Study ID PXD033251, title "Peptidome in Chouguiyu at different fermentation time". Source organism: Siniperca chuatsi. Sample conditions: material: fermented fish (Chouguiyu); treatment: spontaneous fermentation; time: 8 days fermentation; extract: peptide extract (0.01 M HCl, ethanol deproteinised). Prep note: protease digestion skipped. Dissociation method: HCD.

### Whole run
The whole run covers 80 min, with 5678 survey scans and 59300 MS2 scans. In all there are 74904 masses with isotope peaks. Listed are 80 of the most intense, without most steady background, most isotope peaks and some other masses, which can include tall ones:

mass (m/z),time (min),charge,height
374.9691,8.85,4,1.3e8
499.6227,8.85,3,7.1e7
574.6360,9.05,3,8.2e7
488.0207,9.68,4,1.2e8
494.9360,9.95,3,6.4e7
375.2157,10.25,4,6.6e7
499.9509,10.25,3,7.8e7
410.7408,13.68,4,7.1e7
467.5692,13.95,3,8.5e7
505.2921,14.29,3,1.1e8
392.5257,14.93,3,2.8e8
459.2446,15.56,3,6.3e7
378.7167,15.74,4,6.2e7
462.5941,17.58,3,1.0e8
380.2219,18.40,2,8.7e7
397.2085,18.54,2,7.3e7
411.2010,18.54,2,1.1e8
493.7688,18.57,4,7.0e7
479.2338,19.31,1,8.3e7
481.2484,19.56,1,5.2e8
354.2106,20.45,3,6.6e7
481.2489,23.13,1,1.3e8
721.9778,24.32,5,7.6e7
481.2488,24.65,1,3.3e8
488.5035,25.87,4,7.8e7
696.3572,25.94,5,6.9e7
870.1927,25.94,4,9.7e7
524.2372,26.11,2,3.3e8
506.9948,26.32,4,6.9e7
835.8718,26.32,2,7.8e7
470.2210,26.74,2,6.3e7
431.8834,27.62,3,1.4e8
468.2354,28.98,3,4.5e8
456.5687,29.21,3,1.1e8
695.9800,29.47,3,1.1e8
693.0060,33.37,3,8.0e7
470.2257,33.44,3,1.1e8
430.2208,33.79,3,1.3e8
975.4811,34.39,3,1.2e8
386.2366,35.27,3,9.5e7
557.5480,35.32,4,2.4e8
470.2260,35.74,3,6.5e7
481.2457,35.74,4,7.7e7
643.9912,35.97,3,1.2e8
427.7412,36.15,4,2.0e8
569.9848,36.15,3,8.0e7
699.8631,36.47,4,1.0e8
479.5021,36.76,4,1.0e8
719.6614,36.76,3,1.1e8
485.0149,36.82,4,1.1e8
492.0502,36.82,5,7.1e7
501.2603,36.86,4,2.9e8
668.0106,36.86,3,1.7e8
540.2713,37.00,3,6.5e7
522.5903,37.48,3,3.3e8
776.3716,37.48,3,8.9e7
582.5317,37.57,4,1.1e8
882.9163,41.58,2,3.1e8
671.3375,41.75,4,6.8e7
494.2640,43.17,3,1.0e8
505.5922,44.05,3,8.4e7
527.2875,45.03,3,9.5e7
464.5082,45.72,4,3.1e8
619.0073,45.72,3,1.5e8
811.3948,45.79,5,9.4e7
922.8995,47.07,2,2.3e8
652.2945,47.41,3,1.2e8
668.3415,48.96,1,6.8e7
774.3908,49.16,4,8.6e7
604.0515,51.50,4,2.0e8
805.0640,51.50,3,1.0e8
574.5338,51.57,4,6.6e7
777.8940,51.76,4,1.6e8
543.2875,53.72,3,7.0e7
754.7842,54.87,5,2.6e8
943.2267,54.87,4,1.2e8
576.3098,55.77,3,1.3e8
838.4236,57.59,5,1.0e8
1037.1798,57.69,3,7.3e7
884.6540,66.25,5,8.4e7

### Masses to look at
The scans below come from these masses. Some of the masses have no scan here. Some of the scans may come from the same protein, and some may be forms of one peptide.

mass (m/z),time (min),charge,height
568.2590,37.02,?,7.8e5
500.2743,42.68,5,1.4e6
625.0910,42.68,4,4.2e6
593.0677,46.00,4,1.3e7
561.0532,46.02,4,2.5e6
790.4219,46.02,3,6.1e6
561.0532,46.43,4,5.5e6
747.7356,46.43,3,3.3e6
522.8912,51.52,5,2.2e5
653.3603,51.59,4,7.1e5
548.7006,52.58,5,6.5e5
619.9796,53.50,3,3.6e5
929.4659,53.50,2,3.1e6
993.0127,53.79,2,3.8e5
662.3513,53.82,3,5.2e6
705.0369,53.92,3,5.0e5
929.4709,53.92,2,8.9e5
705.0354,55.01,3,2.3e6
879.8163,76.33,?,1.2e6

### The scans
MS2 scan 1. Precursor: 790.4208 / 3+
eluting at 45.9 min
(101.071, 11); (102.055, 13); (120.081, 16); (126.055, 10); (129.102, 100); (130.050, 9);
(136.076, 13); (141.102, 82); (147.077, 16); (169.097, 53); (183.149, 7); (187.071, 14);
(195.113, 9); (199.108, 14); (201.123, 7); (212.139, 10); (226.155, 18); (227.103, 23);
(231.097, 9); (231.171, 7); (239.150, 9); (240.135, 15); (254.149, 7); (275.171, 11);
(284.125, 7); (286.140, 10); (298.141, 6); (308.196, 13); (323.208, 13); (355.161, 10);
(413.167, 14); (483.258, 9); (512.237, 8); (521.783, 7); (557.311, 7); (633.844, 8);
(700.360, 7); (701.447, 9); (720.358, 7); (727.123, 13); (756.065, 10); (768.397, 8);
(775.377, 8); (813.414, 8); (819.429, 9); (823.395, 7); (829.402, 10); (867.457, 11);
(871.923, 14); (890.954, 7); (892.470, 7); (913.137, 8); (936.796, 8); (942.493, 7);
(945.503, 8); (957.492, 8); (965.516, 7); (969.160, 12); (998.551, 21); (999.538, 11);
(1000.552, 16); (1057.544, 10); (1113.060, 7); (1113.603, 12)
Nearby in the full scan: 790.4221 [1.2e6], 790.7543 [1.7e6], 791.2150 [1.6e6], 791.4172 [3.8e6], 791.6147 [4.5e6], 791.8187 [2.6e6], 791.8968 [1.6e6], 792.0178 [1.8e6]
Top hit: KQADSVAELGEQIDNLQRVKQ
P(correct): 0.90
Explained peaks: imm. Q (101.071), imm. E (102.055), b2-H2O^2+ (120.081), y1-NH3 (130.050), y1 (147.077), b2-H2O (239.150), b2-NH3 (240.135), y2 (275.171), b7 (700.360), b8 (829.402), b9 (942.493), y8 (1000.552)

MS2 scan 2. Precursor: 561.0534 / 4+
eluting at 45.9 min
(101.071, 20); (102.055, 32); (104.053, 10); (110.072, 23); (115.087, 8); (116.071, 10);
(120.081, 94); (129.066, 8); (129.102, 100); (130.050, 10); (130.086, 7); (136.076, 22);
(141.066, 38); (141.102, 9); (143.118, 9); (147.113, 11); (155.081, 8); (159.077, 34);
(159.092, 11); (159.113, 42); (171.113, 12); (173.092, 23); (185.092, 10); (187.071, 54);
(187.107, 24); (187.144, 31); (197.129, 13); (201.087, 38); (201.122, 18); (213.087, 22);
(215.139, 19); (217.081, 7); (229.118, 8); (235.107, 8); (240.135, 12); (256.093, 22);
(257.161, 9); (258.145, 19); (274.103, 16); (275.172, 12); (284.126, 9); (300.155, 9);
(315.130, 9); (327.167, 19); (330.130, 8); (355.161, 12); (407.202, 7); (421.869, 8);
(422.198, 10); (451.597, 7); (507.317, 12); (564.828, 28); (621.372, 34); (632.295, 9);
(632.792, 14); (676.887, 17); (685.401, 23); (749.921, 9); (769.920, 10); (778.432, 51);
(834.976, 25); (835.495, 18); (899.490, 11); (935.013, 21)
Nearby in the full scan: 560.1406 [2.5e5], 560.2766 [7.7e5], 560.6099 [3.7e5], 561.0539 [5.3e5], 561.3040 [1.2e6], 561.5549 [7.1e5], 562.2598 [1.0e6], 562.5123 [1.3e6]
Top hit: ADSVAELGEQIDNLQRVKQK
P(correct): 0.99
Explained peaks: imm. Q (101.071), imm. E (102.055), y1-H2O (129.102), y1-NH3 (130.086), y1 (147.113), a2 (159.077), b2 (187.071), b3-H2O (256.093), y2-H2O (257.161), y2-NH3 (258.145), b3 (274.103), y2 (275.172), int(VAE) (300.155), int(GEQ) (315.130), b4-H2O (355.161), y8^2+ (507.317), y9^2+ (564.828), y10^2+ (621.372), y11-NH3^2+ (676.887), y11^2+ (685.401), y12^2+ (749.921), y13-NH3^2+ (769.920), y13^2+ (778.432), y14^2+ (834.976), y15^2+ (899.490), y16^2+ (935.013)

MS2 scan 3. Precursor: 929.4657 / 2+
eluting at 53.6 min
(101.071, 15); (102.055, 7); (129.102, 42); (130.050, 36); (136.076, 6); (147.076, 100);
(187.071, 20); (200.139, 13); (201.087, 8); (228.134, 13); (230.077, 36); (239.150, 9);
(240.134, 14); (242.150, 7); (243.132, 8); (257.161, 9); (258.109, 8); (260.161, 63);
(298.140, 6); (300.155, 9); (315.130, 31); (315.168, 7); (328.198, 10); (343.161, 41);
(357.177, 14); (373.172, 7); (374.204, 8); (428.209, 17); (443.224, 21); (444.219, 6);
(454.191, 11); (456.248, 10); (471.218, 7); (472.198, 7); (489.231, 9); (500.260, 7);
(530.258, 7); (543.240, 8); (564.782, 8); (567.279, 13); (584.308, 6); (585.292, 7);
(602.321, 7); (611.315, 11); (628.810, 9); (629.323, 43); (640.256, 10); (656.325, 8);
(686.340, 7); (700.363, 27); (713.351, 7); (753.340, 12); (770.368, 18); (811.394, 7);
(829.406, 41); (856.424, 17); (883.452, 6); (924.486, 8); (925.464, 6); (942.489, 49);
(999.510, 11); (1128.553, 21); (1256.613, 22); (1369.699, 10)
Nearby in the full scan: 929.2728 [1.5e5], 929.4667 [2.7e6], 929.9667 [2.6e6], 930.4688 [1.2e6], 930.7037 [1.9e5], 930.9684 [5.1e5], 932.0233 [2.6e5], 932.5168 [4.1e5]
Compared with scan 1, the neutral mass is about 511.32 Da lighter. The peaks in common include scan 1's b7, b8, b9 and y1. Shifted by that mass: scan 1's y8 to 489.231 (y4 here).
Top hit: KQADSVAELGEQIDNLQ
P(correct): 0.99
Explained peaks: imm. Q (101.071), imm. E (102.055), y1-NH3 (130.050), y1 (147.076), int(AD) (187.071), int(NL-CO) (200.139), int(AE) (201.087), int(NL) (228.134), int(DN) (230.077), b2-H2O (239.150), b2-NH3 (240.134), y2-H2O (242.150), y2-NH3 (243.132), b2 (257.161), int(EQ) (258.109), y2 (260.161), int(VAE) (300.155), int(QAD) (315.130), b3 (328.198), int(IDN) (343.161), y3-NH3 (357.177), int(ADSV) (373.172), y3 (374.204), b4 (443.224), int(IDNL) (456.248), y4-H2O (471.218), y4 (489.231), b10^2+ (500.260), b5 (530.258), b11^2+ (564.782), y5-H2O (584.308), y5-NH3 (585.292), y5 (602.321), b6-H2O (611.315), b12^2+ (628.810), b6 (629.323), b7 (700.363), y6-NH3 (713.351), b8-H2O (811.394), b8 (829.406), b16^2+ (856.424), b9-H2O (924.486), b9-NH3 (925.464), b9 (942.489), b10 (999.510), b11 (1128.553), b12 (1256.613), b13 (1369.699)

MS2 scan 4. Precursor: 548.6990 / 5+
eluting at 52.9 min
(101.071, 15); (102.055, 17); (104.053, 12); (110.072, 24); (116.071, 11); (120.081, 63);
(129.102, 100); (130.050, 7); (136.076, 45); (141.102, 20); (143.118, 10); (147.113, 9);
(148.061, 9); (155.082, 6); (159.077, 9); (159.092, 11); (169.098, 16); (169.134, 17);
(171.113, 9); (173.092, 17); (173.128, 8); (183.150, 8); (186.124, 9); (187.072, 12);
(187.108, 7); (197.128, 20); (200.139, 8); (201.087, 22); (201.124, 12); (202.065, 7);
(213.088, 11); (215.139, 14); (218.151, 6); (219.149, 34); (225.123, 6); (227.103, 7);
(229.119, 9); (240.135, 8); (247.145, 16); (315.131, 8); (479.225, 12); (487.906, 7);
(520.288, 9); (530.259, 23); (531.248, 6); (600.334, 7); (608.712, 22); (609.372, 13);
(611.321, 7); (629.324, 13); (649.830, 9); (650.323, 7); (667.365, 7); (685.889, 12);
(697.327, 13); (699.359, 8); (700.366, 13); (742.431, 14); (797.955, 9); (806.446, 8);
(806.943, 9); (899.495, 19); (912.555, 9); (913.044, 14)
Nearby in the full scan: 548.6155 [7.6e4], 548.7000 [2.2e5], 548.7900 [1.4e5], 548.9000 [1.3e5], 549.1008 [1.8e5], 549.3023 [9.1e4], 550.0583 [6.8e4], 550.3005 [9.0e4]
Against scan 3, this peptide measures about 881.54 Da heavier. The peaks in common include that scan's b5, b6 and b7.
Top hit: KQADSVAELGEQIDNLQRVKQKLE
P(correct): 0.90
Explained peaks: imm. Q (101.071), imm. E (102.055), b2-H2O^2+ (120.081), y1-H2O (130.050), y1 (148.061), b2-NH3 (240.135), int(QAD) (315.131), b5 (530.259), b6-H2O (611.321), b6 (629.324), y11^2+ (685.889), b7 (700.366), y12^2+ (742.431), y13-NH3^2+ (797.955), y15^2+ (899.495)

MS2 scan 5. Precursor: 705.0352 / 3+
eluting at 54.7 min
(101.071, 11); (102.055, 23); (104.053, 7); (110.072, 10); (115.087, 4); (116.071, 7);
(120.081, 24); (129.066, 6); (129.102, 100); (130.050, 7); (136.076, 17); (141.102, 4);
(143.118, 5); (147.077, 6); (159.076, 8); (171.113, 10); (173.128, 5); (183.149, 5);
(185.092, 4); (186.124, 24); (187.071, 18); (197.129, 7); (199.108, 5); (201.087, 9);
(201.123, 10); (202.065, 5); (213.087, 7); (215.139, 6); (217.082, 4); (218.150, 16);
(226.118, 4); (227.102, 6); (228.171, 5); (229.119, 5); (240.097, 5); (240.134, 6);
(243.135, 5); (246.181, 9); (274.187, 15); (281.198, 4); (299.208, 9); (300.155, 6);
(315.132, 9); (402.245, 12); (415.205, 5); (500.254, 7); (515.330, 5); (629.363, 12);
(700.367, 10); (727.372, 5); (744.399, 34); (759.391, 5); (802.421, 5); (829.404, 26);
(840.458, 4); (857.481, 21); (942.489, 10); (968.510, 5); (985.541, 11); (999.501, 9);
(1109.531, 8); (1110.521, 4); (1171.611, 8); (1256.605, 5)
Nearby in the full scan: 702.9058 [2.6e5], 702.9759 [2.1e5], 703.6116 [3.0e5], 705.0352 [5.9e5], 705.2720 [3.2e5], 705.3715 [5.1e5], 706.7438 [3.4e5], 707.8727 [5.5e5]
Relative to scan 3, this peptide measures about 255.17 Da heavier. The peaks in common include scan 3's b7, b8, b9, b10, b10^2+ and b12. Shifted by that mass: that scan's y1 to 402.245 (y3 here), y2 to 515.330 (y4 here), y4 to 744.399 (y6 here), y5 to 857.481 (y7 here).
Top hit: KQADSVAELGEQIDNLQRV
P(correct): 0.99
Explained peaks: imm. Q (101.071), imm. E (102.055), b2-H2O^2+ (120.081), b2-NH3 (240.134), y2 (274.187), int(VAE) (300.155), int(QAD) (315.132), y3 (402.245), b8^2+ (415.205), b10^2+ (500.254), y4 (515.330), b7 (700.367), y6-NH3 (727.372), y6 (744.399), b8 (829.404), y7-NH3 (840.458), y7 (857.481), b9 (942.489), y8-NH3 (968.510), y8 (985.541), b10 (999.501), y10 (1171.611), b12 (1256.605)

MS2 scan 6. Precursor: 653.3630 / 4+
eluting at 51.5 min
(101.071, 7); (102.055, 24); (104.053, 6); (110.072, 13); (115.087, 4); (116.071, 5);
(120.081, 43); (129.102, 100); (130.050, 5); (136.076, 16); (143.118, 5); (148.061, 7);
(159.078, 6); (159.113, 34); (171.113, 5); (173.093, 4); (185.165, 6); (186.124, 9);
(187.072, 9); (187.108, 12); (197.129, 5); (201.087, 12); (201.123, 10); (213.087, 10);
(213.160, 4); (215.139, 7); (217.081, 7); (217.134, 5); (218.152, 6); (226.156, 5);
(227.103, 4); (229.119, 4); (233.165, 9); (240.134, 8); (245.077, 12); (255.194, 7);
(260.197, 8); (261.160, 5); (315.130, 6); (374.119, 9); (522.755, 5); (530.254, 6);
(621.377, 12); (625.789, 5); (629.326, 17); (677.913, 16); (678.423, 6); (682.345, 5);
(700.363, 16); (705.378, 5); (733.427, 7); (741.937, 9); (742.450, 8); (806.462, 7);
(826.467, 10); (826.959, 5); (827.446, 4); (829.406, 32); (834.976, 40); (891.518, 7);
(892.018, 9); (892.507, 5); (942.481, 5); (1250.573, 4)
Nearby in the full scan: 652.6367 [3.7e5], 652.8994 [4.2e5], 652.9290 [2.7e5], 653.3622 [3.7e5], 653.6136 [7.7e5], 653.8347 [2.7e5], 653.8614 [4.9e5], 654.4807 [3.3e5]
Relative to scan 4, the neutral mass is about 129.04 Da lighter. Recurring here: scan 4's b5, b6 and b7. Moved by the same mass, divided by the ion's charge: scan 4's y11^2+ to 621.377 (y10^2+ here), y12^2+ to 677.913 (y11^2+ here), y15^2+ to 834.976 (y14^2+ here).
Top hit: KQADSVAELGEQIDNLQRVKQKL
P(correct): 0.90
Explained peaks: imm. Q (101.071), imm. E (102.055), b2-H2O^2+ (120.081), b2-NH3 (240.134), y2 (260.197), int(QAD) (315.130), b5 (530.254), y10^2+ (621.377), b6 (629.326), y11^2+ (677.913), b7-H2O (682.345), b7 (700.363), y12-NH3^2+ (733.427), y12^2+ (741.937), y13^2+ (806.462), y14-NH3^2+ (826.467), b8 (829.406), y14^2+ (834.976), y15^2+ (891.518), y15^2+ isotope (892.018), b9 (942.481)

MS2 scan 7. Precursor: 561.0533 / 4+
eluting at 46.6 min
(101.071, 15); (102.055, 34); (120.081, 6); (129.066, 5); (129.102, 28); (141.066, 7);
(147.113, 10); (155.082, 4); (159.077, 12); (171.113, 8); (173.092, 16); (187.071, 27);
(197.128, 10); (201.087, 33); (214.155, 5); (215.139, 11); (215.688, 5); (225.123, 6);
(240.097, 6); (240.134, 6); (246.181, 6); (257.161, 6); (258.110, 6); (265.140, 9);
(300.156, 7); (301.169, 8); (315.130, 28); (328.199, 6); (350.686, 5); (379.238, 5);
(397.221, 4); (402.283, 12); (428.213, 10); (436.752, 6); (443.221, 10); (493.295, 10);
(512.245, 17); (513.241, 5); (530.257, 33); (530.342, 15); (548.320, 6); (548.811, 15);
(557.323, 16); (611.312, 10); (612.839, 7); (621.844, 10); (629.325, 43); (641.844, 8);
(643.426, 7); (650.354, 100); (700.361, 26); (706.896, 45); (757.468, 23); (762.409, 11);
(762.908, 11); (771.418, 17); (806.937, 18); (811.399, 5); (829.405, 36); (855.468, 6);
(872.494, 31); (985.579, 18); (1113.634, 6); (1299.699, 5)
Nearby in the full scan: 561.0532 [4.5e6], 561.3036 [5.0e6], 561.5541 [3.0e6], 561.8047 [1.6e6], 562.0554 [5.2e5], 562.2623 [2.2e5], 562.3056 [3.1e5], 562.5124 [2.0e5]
Compared with scan 1, this peptide measures about 128.06 Da lighter. Recurring here: scan 1's b7 and b8. Shifted by that mass: that scan's y2 to 147.113 (y1 here), y8 to 872.494 (y7 here).
Top hit: KQADSVAELGEQIDNLQRVK
P(correct): 0.99
Explained peaks: imm. Q (101.071), imm. E (102.055), b2-H2O^2+ (120.081), y1-H2O (129.102), y1 (147.113), int(AD-CO) (159.077), int(VA) (171.113), int(AE-CO) (173.092), int(AD) (187.071), int(AE) (201.087), int(EQ-H2O) (240.097), b2-NH3 (240.134), y2 (246.181), b2 (257.161), int(EQ) (258.110), int(VAE) (300.156), int(QAD) (315.130), b3 (328.199), b7^2+ (350.686), y6^2+ (379.238), y3 (402.283), int(LGEQ) (428.213), y7^2+ (436.752), b4 (443.221), y8^2+ (493.295), b5-H2O (512.245), b5 (530.257), y4 (530.342), y9-H2O^2+ (548.320), y9-NH3^2+ (548.811), y9^2+ (557.323), b6-H2O (611.312), y10-H2O^2+ (612.839), y10^2+ (621.844), b6 (629.325), y11-NH3^2+ (641.844), y5 (643.426), y11^2+ (650.354), b7 (700.361), y12^2+ (706.896), y6 (757.468), y13-H2O^2+ (762.409), y13-NH3^2+ (762.908), y13^2+ (771.418), y14^2+ (806.937), b8-H2O (811.399), b8 (829.405), y7-NH3 (855.468), y7 (872.494), y8 (985.579), y9 (1113.634), y11 (1299.699)

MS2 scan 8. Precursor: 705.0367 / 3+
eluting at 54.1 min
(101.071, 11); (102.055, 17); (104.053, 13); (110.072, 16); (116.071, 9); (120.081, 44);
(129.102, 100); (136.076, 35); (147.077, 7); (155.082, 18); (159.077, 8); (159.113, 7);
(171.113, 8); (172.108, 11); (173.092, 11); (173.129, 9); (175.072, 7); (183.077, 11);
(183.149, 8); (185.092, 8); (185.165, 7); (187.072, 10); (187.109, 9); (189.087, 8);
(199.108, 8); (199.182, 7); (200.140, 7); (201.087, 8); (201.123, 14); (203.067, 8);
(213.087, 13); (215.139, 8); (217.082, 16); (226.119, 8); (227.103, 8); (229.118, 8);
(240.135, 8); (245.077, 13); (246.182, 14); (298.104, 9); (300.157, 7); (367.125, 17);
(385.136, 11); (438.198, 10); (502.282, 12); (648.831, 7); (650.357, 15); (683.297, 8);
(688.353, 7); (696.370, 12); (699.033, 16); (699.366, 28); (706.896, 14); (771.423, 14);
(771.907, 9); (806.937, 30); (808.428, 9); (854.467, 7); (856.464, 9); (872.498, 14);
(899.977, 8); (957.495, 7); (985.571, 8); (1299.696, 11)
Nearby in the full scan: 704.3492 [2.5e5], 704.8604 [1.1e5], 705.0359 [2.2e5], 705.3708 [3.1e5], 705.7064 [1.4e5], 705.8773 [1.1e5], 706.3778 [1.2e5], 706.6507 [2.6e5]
Relative to scan 7, the neutral mass is about 128.10 Da lighter. Recurring here: that scan's y2, y7, y8, y11, y11^2+, y12^2+, y13^2+ and y14^2+.
Top hit: QADSVAELGEQIDNLQRVK
P(correct): 0.99
Explained peaks: a1 (101.071), imm. E (102.055), y1-H2O (129.102), a2 (172.108), b2-NH3 (183.077), y2 (246.182), b3-NH3 (298.104), int(VAE) (300.157), b4-NH3 (385.136), y11^2+ (650.357), b7-H2O (683.297), parent-H2O^3+ (699.033), parent-NH3^3+ (699.366), y12^2+ (706.896), y13^2+ (771.423), y14^2+ (806.937), y15^2+ (856.464), y7 (872.498), y16^2+ (899.977), y17^2+ (957.495), y8 (985.571), y11 (1299.696)

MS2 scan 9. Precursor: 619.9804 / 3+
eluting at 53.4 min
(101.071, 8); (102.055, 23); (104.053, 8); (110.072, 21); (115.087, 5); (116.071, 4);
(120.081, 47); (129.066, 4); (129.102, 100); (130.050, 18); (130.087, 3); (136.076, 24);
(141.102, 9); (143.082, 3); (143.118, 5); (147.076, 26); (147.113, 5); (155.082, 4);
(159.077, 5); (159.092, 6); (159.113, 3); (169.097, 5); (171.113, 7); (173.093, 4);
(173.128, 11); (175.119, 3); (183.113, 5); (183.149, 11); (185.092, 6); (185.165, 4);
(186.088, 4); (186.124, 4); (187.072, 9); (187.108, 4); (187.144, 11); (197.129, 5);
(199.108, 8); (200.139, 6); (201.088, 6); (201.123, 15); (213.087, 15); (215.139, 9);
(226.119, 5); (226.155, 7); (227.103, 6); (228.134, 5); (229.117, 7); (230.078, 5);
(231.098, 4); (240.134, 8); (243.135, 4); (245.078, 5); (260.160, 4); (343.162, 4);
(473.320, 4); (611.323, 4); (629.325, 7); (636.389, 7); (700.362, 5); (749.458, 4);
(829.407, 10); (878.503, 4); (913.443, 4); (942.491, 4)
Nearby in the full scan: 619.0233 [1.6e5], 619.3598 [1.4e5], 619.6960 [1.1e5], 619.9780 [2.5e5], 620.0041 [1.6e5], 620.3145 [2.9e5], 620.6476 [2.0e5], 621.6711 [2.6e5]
The same neutral mass as scan 3, in a different charge state and at about the same time. Recurring here: that scan's b6, b7, b8, b9, y1 and y2.
Top hit: KQADSVAELGEQIDNLQ
P(correct): 0.90
Explained peaks: imm. Q (101.071), imm. E (102.055), b2-H2O^2+ (120.081), y1-H2O (129.066), y1-NH3 (130.050), y1 (147.076), b2-NH3 (240.134), y2-NH3 (243.135), y2 (260.160), int(IDN) (343.162), b6 (629.325), b7 (700.362), b8 (829.407), b9 (942.491)

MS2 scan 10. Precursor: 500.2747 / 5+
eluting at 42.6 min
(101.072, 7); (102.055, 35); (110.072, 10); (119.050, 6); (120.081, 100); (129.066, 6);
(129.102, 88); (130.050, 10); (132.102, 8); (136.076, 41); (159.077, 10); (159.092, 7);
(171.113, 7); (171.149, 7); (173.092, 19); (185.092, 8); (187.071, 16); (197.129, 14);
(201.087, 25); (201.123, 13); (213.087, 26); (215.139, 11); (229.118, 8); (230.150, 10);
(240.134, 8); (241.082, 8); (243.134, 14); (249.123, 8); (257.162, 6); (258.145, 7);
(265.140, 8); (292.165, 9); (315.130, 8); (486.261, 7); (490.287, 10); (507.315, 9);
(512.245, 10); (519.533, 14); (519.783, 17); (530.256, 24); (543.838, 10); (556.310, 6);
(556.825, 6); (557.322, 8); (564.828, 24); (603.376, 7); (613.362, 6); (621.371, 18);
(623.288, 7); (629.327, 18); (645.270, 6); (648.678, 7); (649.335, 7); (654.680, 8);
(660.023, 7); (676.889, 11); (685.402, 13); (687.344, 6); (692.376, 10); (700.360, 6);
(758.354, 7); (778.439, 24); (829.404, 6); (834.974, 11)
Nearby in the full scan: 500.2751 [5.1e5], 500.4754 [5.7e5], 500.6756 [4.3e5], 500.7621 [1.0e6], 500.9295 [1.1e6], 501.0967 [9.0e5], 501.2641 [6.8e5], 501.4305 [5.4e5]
Compared with scan 6, this peptide measures about 113.09 Da lighter. Recurring here: scan 6's b5, b6, b7 and b8. Shifted by that mass, divided by the ion's charge: that scan's y10^2+ to 564.828 (y9^2+ here), y11^2+ to 621.371 (y10^2+ here), y12^2+ to 685.402 (y11^2+ here), y14^2+ to 778.439 (y13^2+ here), y15^2+ to 834.974 (y14^2+ here).
Top hit: KQADSVAELGEQIDNLQRVKQK
P(correct): 0.90
Explained peaks: imm. Q (101.072), imm. E (102.055), b2-H2O^2+ (120.081), y1-H2O (129.102), b2-NH3 (240.134), b2 (257.162), y2-NH3 (258.145), int(QAD) (315.130), y8^2+ (507.315), b5-H2O (512.245), b5 (530.256), y9-NH3^2+ (556.310), y9^2+ (564.828), y10^2+ (621.371), b6 (629.327), y11-NH3^2+ (676.889), y11^2+ (685.402), b7 (700.360), y13^2+ (778.439), b8 (829.404), y14^2+ (834.974)

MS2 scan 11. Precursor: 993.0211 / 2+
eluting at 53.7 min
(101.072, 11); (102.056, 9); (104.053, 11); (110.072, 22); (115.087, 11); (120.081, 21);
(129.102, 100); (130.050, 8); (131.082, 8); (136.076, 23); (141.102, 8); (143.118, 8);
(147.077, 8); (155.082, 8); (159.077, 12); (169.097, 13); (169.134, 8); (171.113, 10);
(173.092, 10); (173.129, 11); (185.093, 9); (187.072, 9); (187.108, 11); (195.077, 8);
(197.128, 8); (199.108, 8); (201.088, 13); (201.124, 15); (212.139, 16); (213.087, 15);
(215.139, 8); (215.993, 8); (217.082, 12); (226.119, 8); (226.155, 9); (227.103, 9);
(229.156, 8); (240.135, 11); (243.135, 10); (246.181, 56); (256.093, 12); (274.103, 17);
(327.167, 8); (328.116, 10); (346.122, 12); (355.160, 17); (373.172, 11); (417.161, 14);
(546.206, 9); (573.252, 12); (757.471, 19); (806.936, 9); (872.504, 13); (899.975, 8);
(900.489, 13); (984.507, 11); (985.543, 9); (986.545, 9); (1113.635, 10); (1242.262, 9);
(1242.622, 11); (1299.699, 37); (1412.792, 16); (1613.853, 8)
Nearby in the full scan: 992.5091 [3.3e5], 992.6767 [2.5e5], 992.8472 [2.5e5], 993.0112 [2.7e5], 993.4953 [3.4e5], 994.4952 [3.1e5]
Compared with scan 8, this peptide measures about 128.06 Da lighter. Recurring here: that scan's y2, y7, y11, y14^2+ and y16^2+.
Top hit: ADSVAELGEQIDNLQRVK
P(correct): 0.99
Explained peaks: imm. Q (101.072), imm. E (102.056), y1-H2O (129.102), a2 (159.077), b2 (187.072), y2-NH3 (229.156), y2 (246.181), b3-H2O (256.093), b3 (274.103), b4-H2O (355.160), b4 (373.172), b6 (573.252), y6 (757.471), y14^2+ (806.936), y7 (872.504), y16^2+ (899.975), parent-NH3^2+ (984.507), y9 (1113.635), y11 (1299.699), y12 (1412.792)

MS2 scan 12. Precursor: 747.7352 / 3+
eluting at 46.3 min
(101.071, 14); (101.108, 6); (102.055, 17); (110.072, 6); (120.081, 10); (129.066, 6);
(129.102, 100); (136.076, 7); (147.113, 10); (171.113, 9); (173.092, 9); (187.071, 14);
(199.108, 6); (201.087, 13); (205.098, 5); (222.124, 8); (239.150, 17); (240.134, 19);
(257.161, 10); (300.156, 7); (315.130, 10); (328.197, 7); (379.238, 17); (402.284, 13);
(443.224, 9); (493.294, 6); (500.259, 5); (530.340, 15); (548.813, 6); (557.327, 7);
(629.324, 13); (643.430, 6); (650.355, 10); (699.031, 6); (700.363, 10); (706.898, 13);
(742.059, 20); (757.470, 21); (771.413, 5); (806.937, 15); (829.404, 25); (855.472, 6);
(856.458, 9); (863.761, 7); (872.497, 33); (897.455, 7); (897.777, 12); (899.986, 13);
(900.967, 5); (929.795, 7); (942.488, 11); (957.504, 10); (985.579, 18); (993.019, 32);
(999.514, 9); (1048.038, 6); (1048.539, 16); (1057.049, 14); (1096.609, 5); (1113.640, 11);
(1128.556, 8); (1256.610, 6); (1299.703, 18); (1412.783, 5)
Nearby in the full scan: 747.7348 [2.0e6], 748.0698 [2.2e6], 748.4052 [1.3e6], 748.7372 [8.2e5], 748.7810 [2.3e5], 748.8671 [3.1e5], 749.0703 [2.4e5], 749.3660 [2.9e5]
The same neutral mass as scan 7, in a different charge state and at about the same time. The peaks in common include scan 7's y8^2+, y9, y9^2+, y11, y11^2+, y12^2+, y13^2+ and y14^2+.
Top hit: KQADSVAELGEQIDNLQRVK
P(correct): 0.99
Explained peaks: imm. Q (101.071), a1 (101.108), imm. E (102.055), b2-H2O^2+ (120.081), y1-H2O (129.102), y1 (147.113), int(VA) (171.113), int(AE-CO) (173.092), int(AD) (187.071), int(AE) (201.087), b2-H2O (239.150), b2-NH3 (240.134), b2 (257.161), int(VAE) (300.156), int(QAD) (315.130), b3 (328.197), y6^2+ (379.238), y3 (402.284), b4 (443.224), y8^2+ (493.294), b10^2+ (500.259), y4 (530.340), y9-NH3^2+ (548.813), y9^2+ (557.327), b6 (629.324), y5 (643.430), y11^2+ (650.355), b7 (700.363), y12^2+ (706.898), parent-NH3^3+ (742.059), y6 (757.470), y13^2+ (771.413), y14^2+ (806.937), b8 (829.404), y7-NH3 (855.472), y7 (872.497), y16^2+ (899.986), b9 (942.488), y17^2+ (957.504), y8 (985.579), y18^2+ (993.019), b10 (999.514), b19^2+ (1048.038), y19-NH3^2+ (1048.539), y19^2+ (1057.049), y9-NH3 (1096.609), y9 (1113.640), b11 (1128.556), b12 (1256.610), y11 (1299.703), y12 (1412.783)

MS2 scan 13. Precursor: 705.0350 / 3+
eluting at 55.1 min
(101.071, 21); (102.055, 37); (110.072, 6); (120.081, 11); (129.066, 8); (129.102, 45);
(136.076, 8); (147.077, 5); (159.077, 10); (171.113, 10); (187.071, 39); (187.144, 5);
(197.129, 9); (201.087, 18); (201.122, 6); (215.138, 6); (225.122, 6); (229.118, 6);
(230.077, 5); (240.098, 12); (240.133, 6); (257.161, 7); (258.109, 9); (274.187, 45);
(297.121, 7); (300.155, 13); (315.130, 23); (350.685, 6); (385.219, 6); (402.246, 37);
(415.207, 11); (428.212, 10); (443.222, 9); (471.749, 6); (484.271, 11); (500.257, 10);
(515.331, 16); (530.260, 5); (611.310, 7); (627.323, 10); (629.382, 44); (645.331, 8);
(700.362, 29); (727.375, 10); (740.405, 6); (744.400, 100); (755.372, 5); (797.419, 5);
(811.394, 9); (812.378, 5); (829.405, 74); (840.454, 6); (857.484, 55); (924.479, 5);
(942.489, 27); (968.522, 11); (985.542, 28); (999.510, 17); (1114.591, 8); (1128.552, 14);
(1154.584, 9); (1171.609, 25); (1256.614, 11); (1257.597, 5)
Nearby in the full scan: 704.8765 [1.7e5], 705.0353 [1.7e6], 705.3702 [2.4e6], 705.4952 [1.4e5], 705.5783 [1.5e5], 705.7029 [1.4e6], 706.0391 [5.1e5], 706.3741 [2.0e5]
Same precursor as scan 5 and at about the same time. Shared peaks include scan 5's b12, y2, y3, y4, y6, y7, y8 and y10.
Top hit: KQADSVAELGEQIDNLQRV
P(correct): 0.99
Explained peaks: imm. Q (101.071), imm. E (102.055), b2-H2O^2+ (120.081), int(AD-CO) (159.077), int(VA) (171.113), int(AD) (187.071), int(AE) (201.087), int(ID-CO) (201.122), int(ID) (229.118), int(DN) (230.077), int(EQ-H2O) (240.098), b2-NH3 (240.133), b2 (257.161), int(EQ) (258.109), y2 (274.187), int(VAE) (300.155), int(QAD) (315.130), b7^2+ (350.685), y3-NH3 (385.219), y3 (402.246), b8^2+ (415.207), int(LGEQ) (428.212), b4 (443.222), b9^2+ (471.749), y8-H2O^2+ (484.271), b10^2+ (500.257), y4 (515.331), b5 (530.260), b6-H2O (611.310), b7 (700.362), y6-NH3 (727.375), y6 (744.400), b8-H2O (811.394), b8-NH3 (812.378), b8 (829.405), y7-NH3 (840.454), y7 (857.484), b9-H2O (924.479), b9 (942.489), y8-NH3 (968.522), y8 (985.542), b10 (999.510), y9 (1114.591), b11 (1128.552), y10-NH3 (1154.584), y10 (1171.609), b12 (1256.614)

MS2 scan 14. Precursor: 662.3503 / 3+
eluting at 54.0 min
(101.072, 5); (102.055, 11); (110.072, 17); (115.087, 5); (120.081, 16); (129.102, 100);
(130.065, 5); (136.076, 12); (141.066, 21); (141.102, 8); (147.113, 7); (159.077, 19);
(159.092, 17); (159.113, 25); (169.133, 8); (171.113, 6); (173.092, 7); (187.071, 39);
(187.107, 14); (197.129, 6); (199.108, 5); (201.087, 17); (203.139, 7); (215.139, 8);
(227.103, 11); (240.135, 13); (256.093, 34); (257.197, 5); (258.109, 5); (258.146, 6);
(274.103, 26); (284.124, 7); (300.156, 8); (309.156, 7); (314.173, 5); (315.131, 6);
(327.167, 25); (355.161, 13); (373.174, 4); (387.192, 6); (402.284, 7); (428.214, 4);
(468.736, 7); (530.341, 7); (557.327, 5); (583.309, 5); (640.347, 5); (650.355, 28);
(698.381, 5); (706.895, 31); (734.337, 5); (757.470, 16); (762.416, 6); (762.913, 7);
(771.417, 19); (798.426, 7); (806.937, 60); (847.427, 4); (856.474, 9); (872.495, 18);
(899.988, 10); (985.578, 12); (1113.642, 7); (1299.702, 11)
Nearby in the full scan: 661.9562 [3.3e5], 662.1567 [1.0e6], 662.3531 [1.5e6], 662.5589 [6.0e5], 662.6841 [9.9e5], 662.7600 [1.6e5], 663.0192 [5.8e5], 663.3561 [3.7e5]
The same neutral mass as scan 11, in a different charge state and at about the same time. Recurring here: that scan's b3, b4, y6, y7, y9, y11, y14^2+ and y16^2+.
Top hit: ADSVAELGEQIDNLQRVK
P(correct): 0.99
Explained peaks: imm. Q (101.072), imm. E (102.055), y1-H2O (129.102), y1 (147.113), a2 (159.077), int(SV-CO) (159.113), int(VA) (171.113), int(AE-CO) (173.092), b2 (187.071), int(SV) (187.107), int(AE) (201.087), int(SVA-H2O) (240.135), b3-H2O (256.093), int(EQ) (258.109), int(SVA) (258.146), b3 (274.103), int(VAE) (300.156), int(AEL) (314.173), int(GEQ) (315.131), b4-H2O (355.161), b4 (373.174), y3 (402.284), int(LGEQ) (428.214), y4 (530.341), y9^2+ (557.327), y11^2+ (650.355), y12-NH3^2+ (698.381), y12^2+ (706.895), y6 (757.470), y13-H2O^2+ (762.416), y13-H2O^2+ isotope (762.913), y13^2+ (771.417), y14-NH3^2+ (798.426), y14^2+ (806.937), y15^2+ (856.474), y7 (872.495), y16^2+ (899.988), y8 (985.578), y9 (1113.642), y11 (1299.702)

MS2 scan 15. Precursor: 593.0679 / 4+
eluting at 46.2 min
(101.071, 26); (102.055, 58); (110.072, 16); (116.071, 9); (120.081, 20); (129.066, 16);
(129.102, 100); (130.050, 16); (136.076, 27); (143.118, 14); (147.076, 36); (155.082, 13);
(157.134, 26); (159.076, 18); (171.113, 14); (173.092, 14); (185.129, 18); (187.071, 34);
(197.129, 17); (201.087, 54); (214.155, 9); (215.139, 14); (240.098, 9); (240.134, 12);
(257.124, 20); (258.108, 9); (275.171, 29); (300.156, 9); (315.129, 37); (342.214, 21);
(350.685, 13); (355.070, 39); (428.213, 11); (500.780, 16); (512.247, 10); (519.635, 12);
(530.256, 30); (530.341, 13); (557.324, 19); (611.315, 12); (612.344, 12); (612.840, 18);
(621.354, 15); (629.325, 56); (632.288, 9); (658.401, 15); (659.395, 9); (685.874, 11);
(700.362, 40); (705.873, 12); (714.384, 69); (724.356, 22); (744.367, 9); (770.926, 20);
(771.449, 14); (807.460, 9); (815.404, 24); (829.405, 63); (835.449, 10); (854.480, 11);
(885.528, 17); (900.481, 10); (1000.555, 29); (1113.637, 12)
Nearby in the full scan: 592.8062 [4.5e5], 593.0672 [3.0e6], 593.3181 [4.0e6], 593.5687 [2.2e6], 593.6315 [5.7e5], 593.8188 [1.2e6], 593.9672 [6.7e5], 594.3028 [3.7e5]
Same neutral mass as scan 1, in a different charge state and at about the same time. The peaks in common include scan 1's b7, b8, y1, y2 and y8.
Top hit: KQADSVAELGEQIDNLQRVKQ
P(correct): 0.99
Explained peaks: imm. Q (101.071), imm. E (102.055), b2-H2O^2+ (120.081), y1-H2O (129.066), y1-NH3 (130.050), int(VA-CO) (143.118), y1 (147.076), int(AD-CO) (159.076), int(VA) (171.113), int(AE-CO) (173.092), int(AD) (187.071), int(AE) (201.087), int(EQ-H2O) (240.098), b2-NH3 (240.134), int(EQ) (258.108), y2 (275.171), int(VAE) (300.156), int(QAD) (315.129), b7^2+ (350.685), int(LGEQ) (428.213), y8^2+ (500.780), b5-H2O (512.247), b5 (530.256), y4 (530.341), y9^2+ (557.324), b6-H2O (611.315), y10-H2O^2+ (612.344), y10-NH3^2+ (612.840), y10^2+ (621.354), b6 (629.325), y5 (658.401), y11^2+ (685.874), b7 (700.362), y12-NH3^2+ (705.873), y12^2+ (714.384), y13^2+ (770.926), b8 (829.405), y14^2+ (835.449), y7 (885.528), y8 (1000.555), y9 (1113.637)

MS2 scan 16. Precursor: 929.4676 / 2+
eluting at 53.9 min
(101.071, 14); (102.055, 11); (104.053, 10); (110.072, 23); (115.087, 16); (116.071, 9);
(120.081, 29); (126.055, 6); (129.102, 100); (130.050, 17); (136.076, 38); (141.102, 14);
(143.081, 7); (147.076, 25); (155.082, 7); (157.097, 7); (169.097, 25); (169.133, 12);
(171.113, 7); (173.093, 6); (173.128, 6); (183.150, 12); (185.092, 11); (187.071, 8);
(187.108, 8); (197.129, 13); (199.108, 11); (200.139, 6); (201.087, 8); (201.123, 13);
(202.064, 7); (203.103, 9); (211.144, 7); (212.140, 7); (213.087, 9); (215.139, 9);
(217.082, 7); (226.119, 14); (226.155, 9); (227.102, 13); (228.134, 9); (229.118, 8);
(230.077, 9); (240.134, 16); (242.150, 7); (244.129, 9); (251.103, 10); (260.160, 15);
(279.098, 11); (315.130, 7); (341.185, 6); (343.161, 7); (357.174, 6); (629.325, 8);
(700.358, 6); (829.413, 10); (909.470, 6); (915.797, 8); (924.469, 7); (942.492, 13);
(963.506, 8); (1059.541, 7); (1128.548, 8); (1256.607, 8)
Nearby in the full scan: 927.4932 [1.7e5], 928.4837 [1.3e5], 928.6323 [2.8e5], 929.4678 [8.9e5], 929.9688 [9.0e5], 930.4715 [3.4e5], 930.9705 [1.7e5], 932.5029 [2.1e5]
Same neutral mass as scan 9, in a different charge state and at about the same time. The peaks in common include scan 9's b6, b7, b8, b9, y1 and y2.
Top hit: KQADSVAELGEQIDNLQ
P(correct): 0.99
Explained peaks: imm. Q (101.071), imm. E (102.055), y1-NH3 (130.050), y1 (147.076), b2-NH3 (240.134), y2-H2O (242.150), y2 (260.160), y3-NH3 (357.174), b6 (629.325), b7 (700.358), b8 (829.413), b9-H2O (924.469), b9 (942.492), b11 (1128.548), b12 (1256.607)

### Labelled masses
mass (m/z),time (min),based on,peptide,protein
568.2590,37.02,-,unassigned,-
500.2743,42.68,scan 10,KQADSVAELGEQIDNLQRVKQK,Fast skeletal muscle myosin heavy chain isoform 3 (G0YU50)
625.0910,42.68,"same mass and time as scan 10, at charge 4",KQADSVAELGEQIDNLQRVKQK,Fast skeletal muscle myosin heavy chain isoform 3 (G0YU50)
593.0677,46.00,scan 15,KQADSVAELGEQIDNLQRVKQ,Fast skeletal muscle myosin heavy chain isoform 3 (G0YU50)
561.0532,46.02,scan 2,ADSVAELGEQIDNLQRVKQK,Fast skeletal muscle myosin heavy chain isoform 3 (G0YU50)
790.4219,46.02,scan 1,KQADSVAELGEQIDNLQRVKQ,Fast skeletal muscle myosin heavy chain isoform 3 (G0YU50)
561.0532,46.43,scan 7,KQADSVAELGEQIDNLQRVK,Fast skeletal muscle myosin heavy chain isoform 3 (G0YU50)
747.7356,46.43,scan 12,KQADSVAELGEQIDNLQRVK,Fast skeletal muscle myosin heavy chain isoform 3 (G0YU50)
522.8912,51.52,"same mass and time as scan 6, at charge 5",KQADSVAELGEQIDNLQRVKQKL,Fast skeletal muscle myosin heavy chain isoform 3 (G0YU50)
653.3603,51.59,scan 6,KQADSVAELGEQIDNLQRVKQKL,Fast skeletal muscle myosin heavy chain isoform 3 (G0YU50)
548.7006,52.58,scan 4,KQADSVAELGEQIDNLQRVKQKLE,Fast skeletal muscle myosin heavy chain isoform 3 (G0YU50)
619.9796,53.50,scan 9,KQADSVAELGEQIDNLQ,Fast skeletal muscle myosin heavy chain isoform 3 (G0YU50)
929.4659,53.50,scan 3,KQADSVAELGEQIDNLQ,Fast skeletal muscle myosin heavy chain isoform 3 (G0YU50)
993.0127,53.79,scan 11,ADSVAELGEQIDNLQRVK,Fast skeletal muscle myosin heavy chain isoform 3 (G0YU50)
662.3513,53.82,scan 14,ADSVAELGEQIDNLQRVK,Fast skeletal muscle myosin heavy chain isoform 3 (G0YU50)
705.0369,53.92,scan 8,QADSVAELGEQIDNLQRVK,Fast skeletal muscle myosin heavy chain isoform 3 (G0YU50)
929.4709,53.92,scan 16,KQADSVAELGEQIDNLQ,Fast skeletal muscle myosin heavy chain isoform 3 (G0YU50)
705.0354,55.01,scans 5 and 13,KQADSVAELGEQIDNLQRV,Fast skeletal muscle myosin heavy chain isoform 3 (G0YU50)
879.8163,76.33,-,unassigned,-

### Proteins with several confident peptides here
- Scans 1, 2, 3, 4, 5, 6, 7, 8, 9, 10, 11, 12, 13, 14, 15 and 16: 10 peptides of Fast skeletal muscle myosin heavy chain isoform 3 (G0YU50, Siniperca chuatsi). These scans cover residues 1198-1221 of its 1937 residues.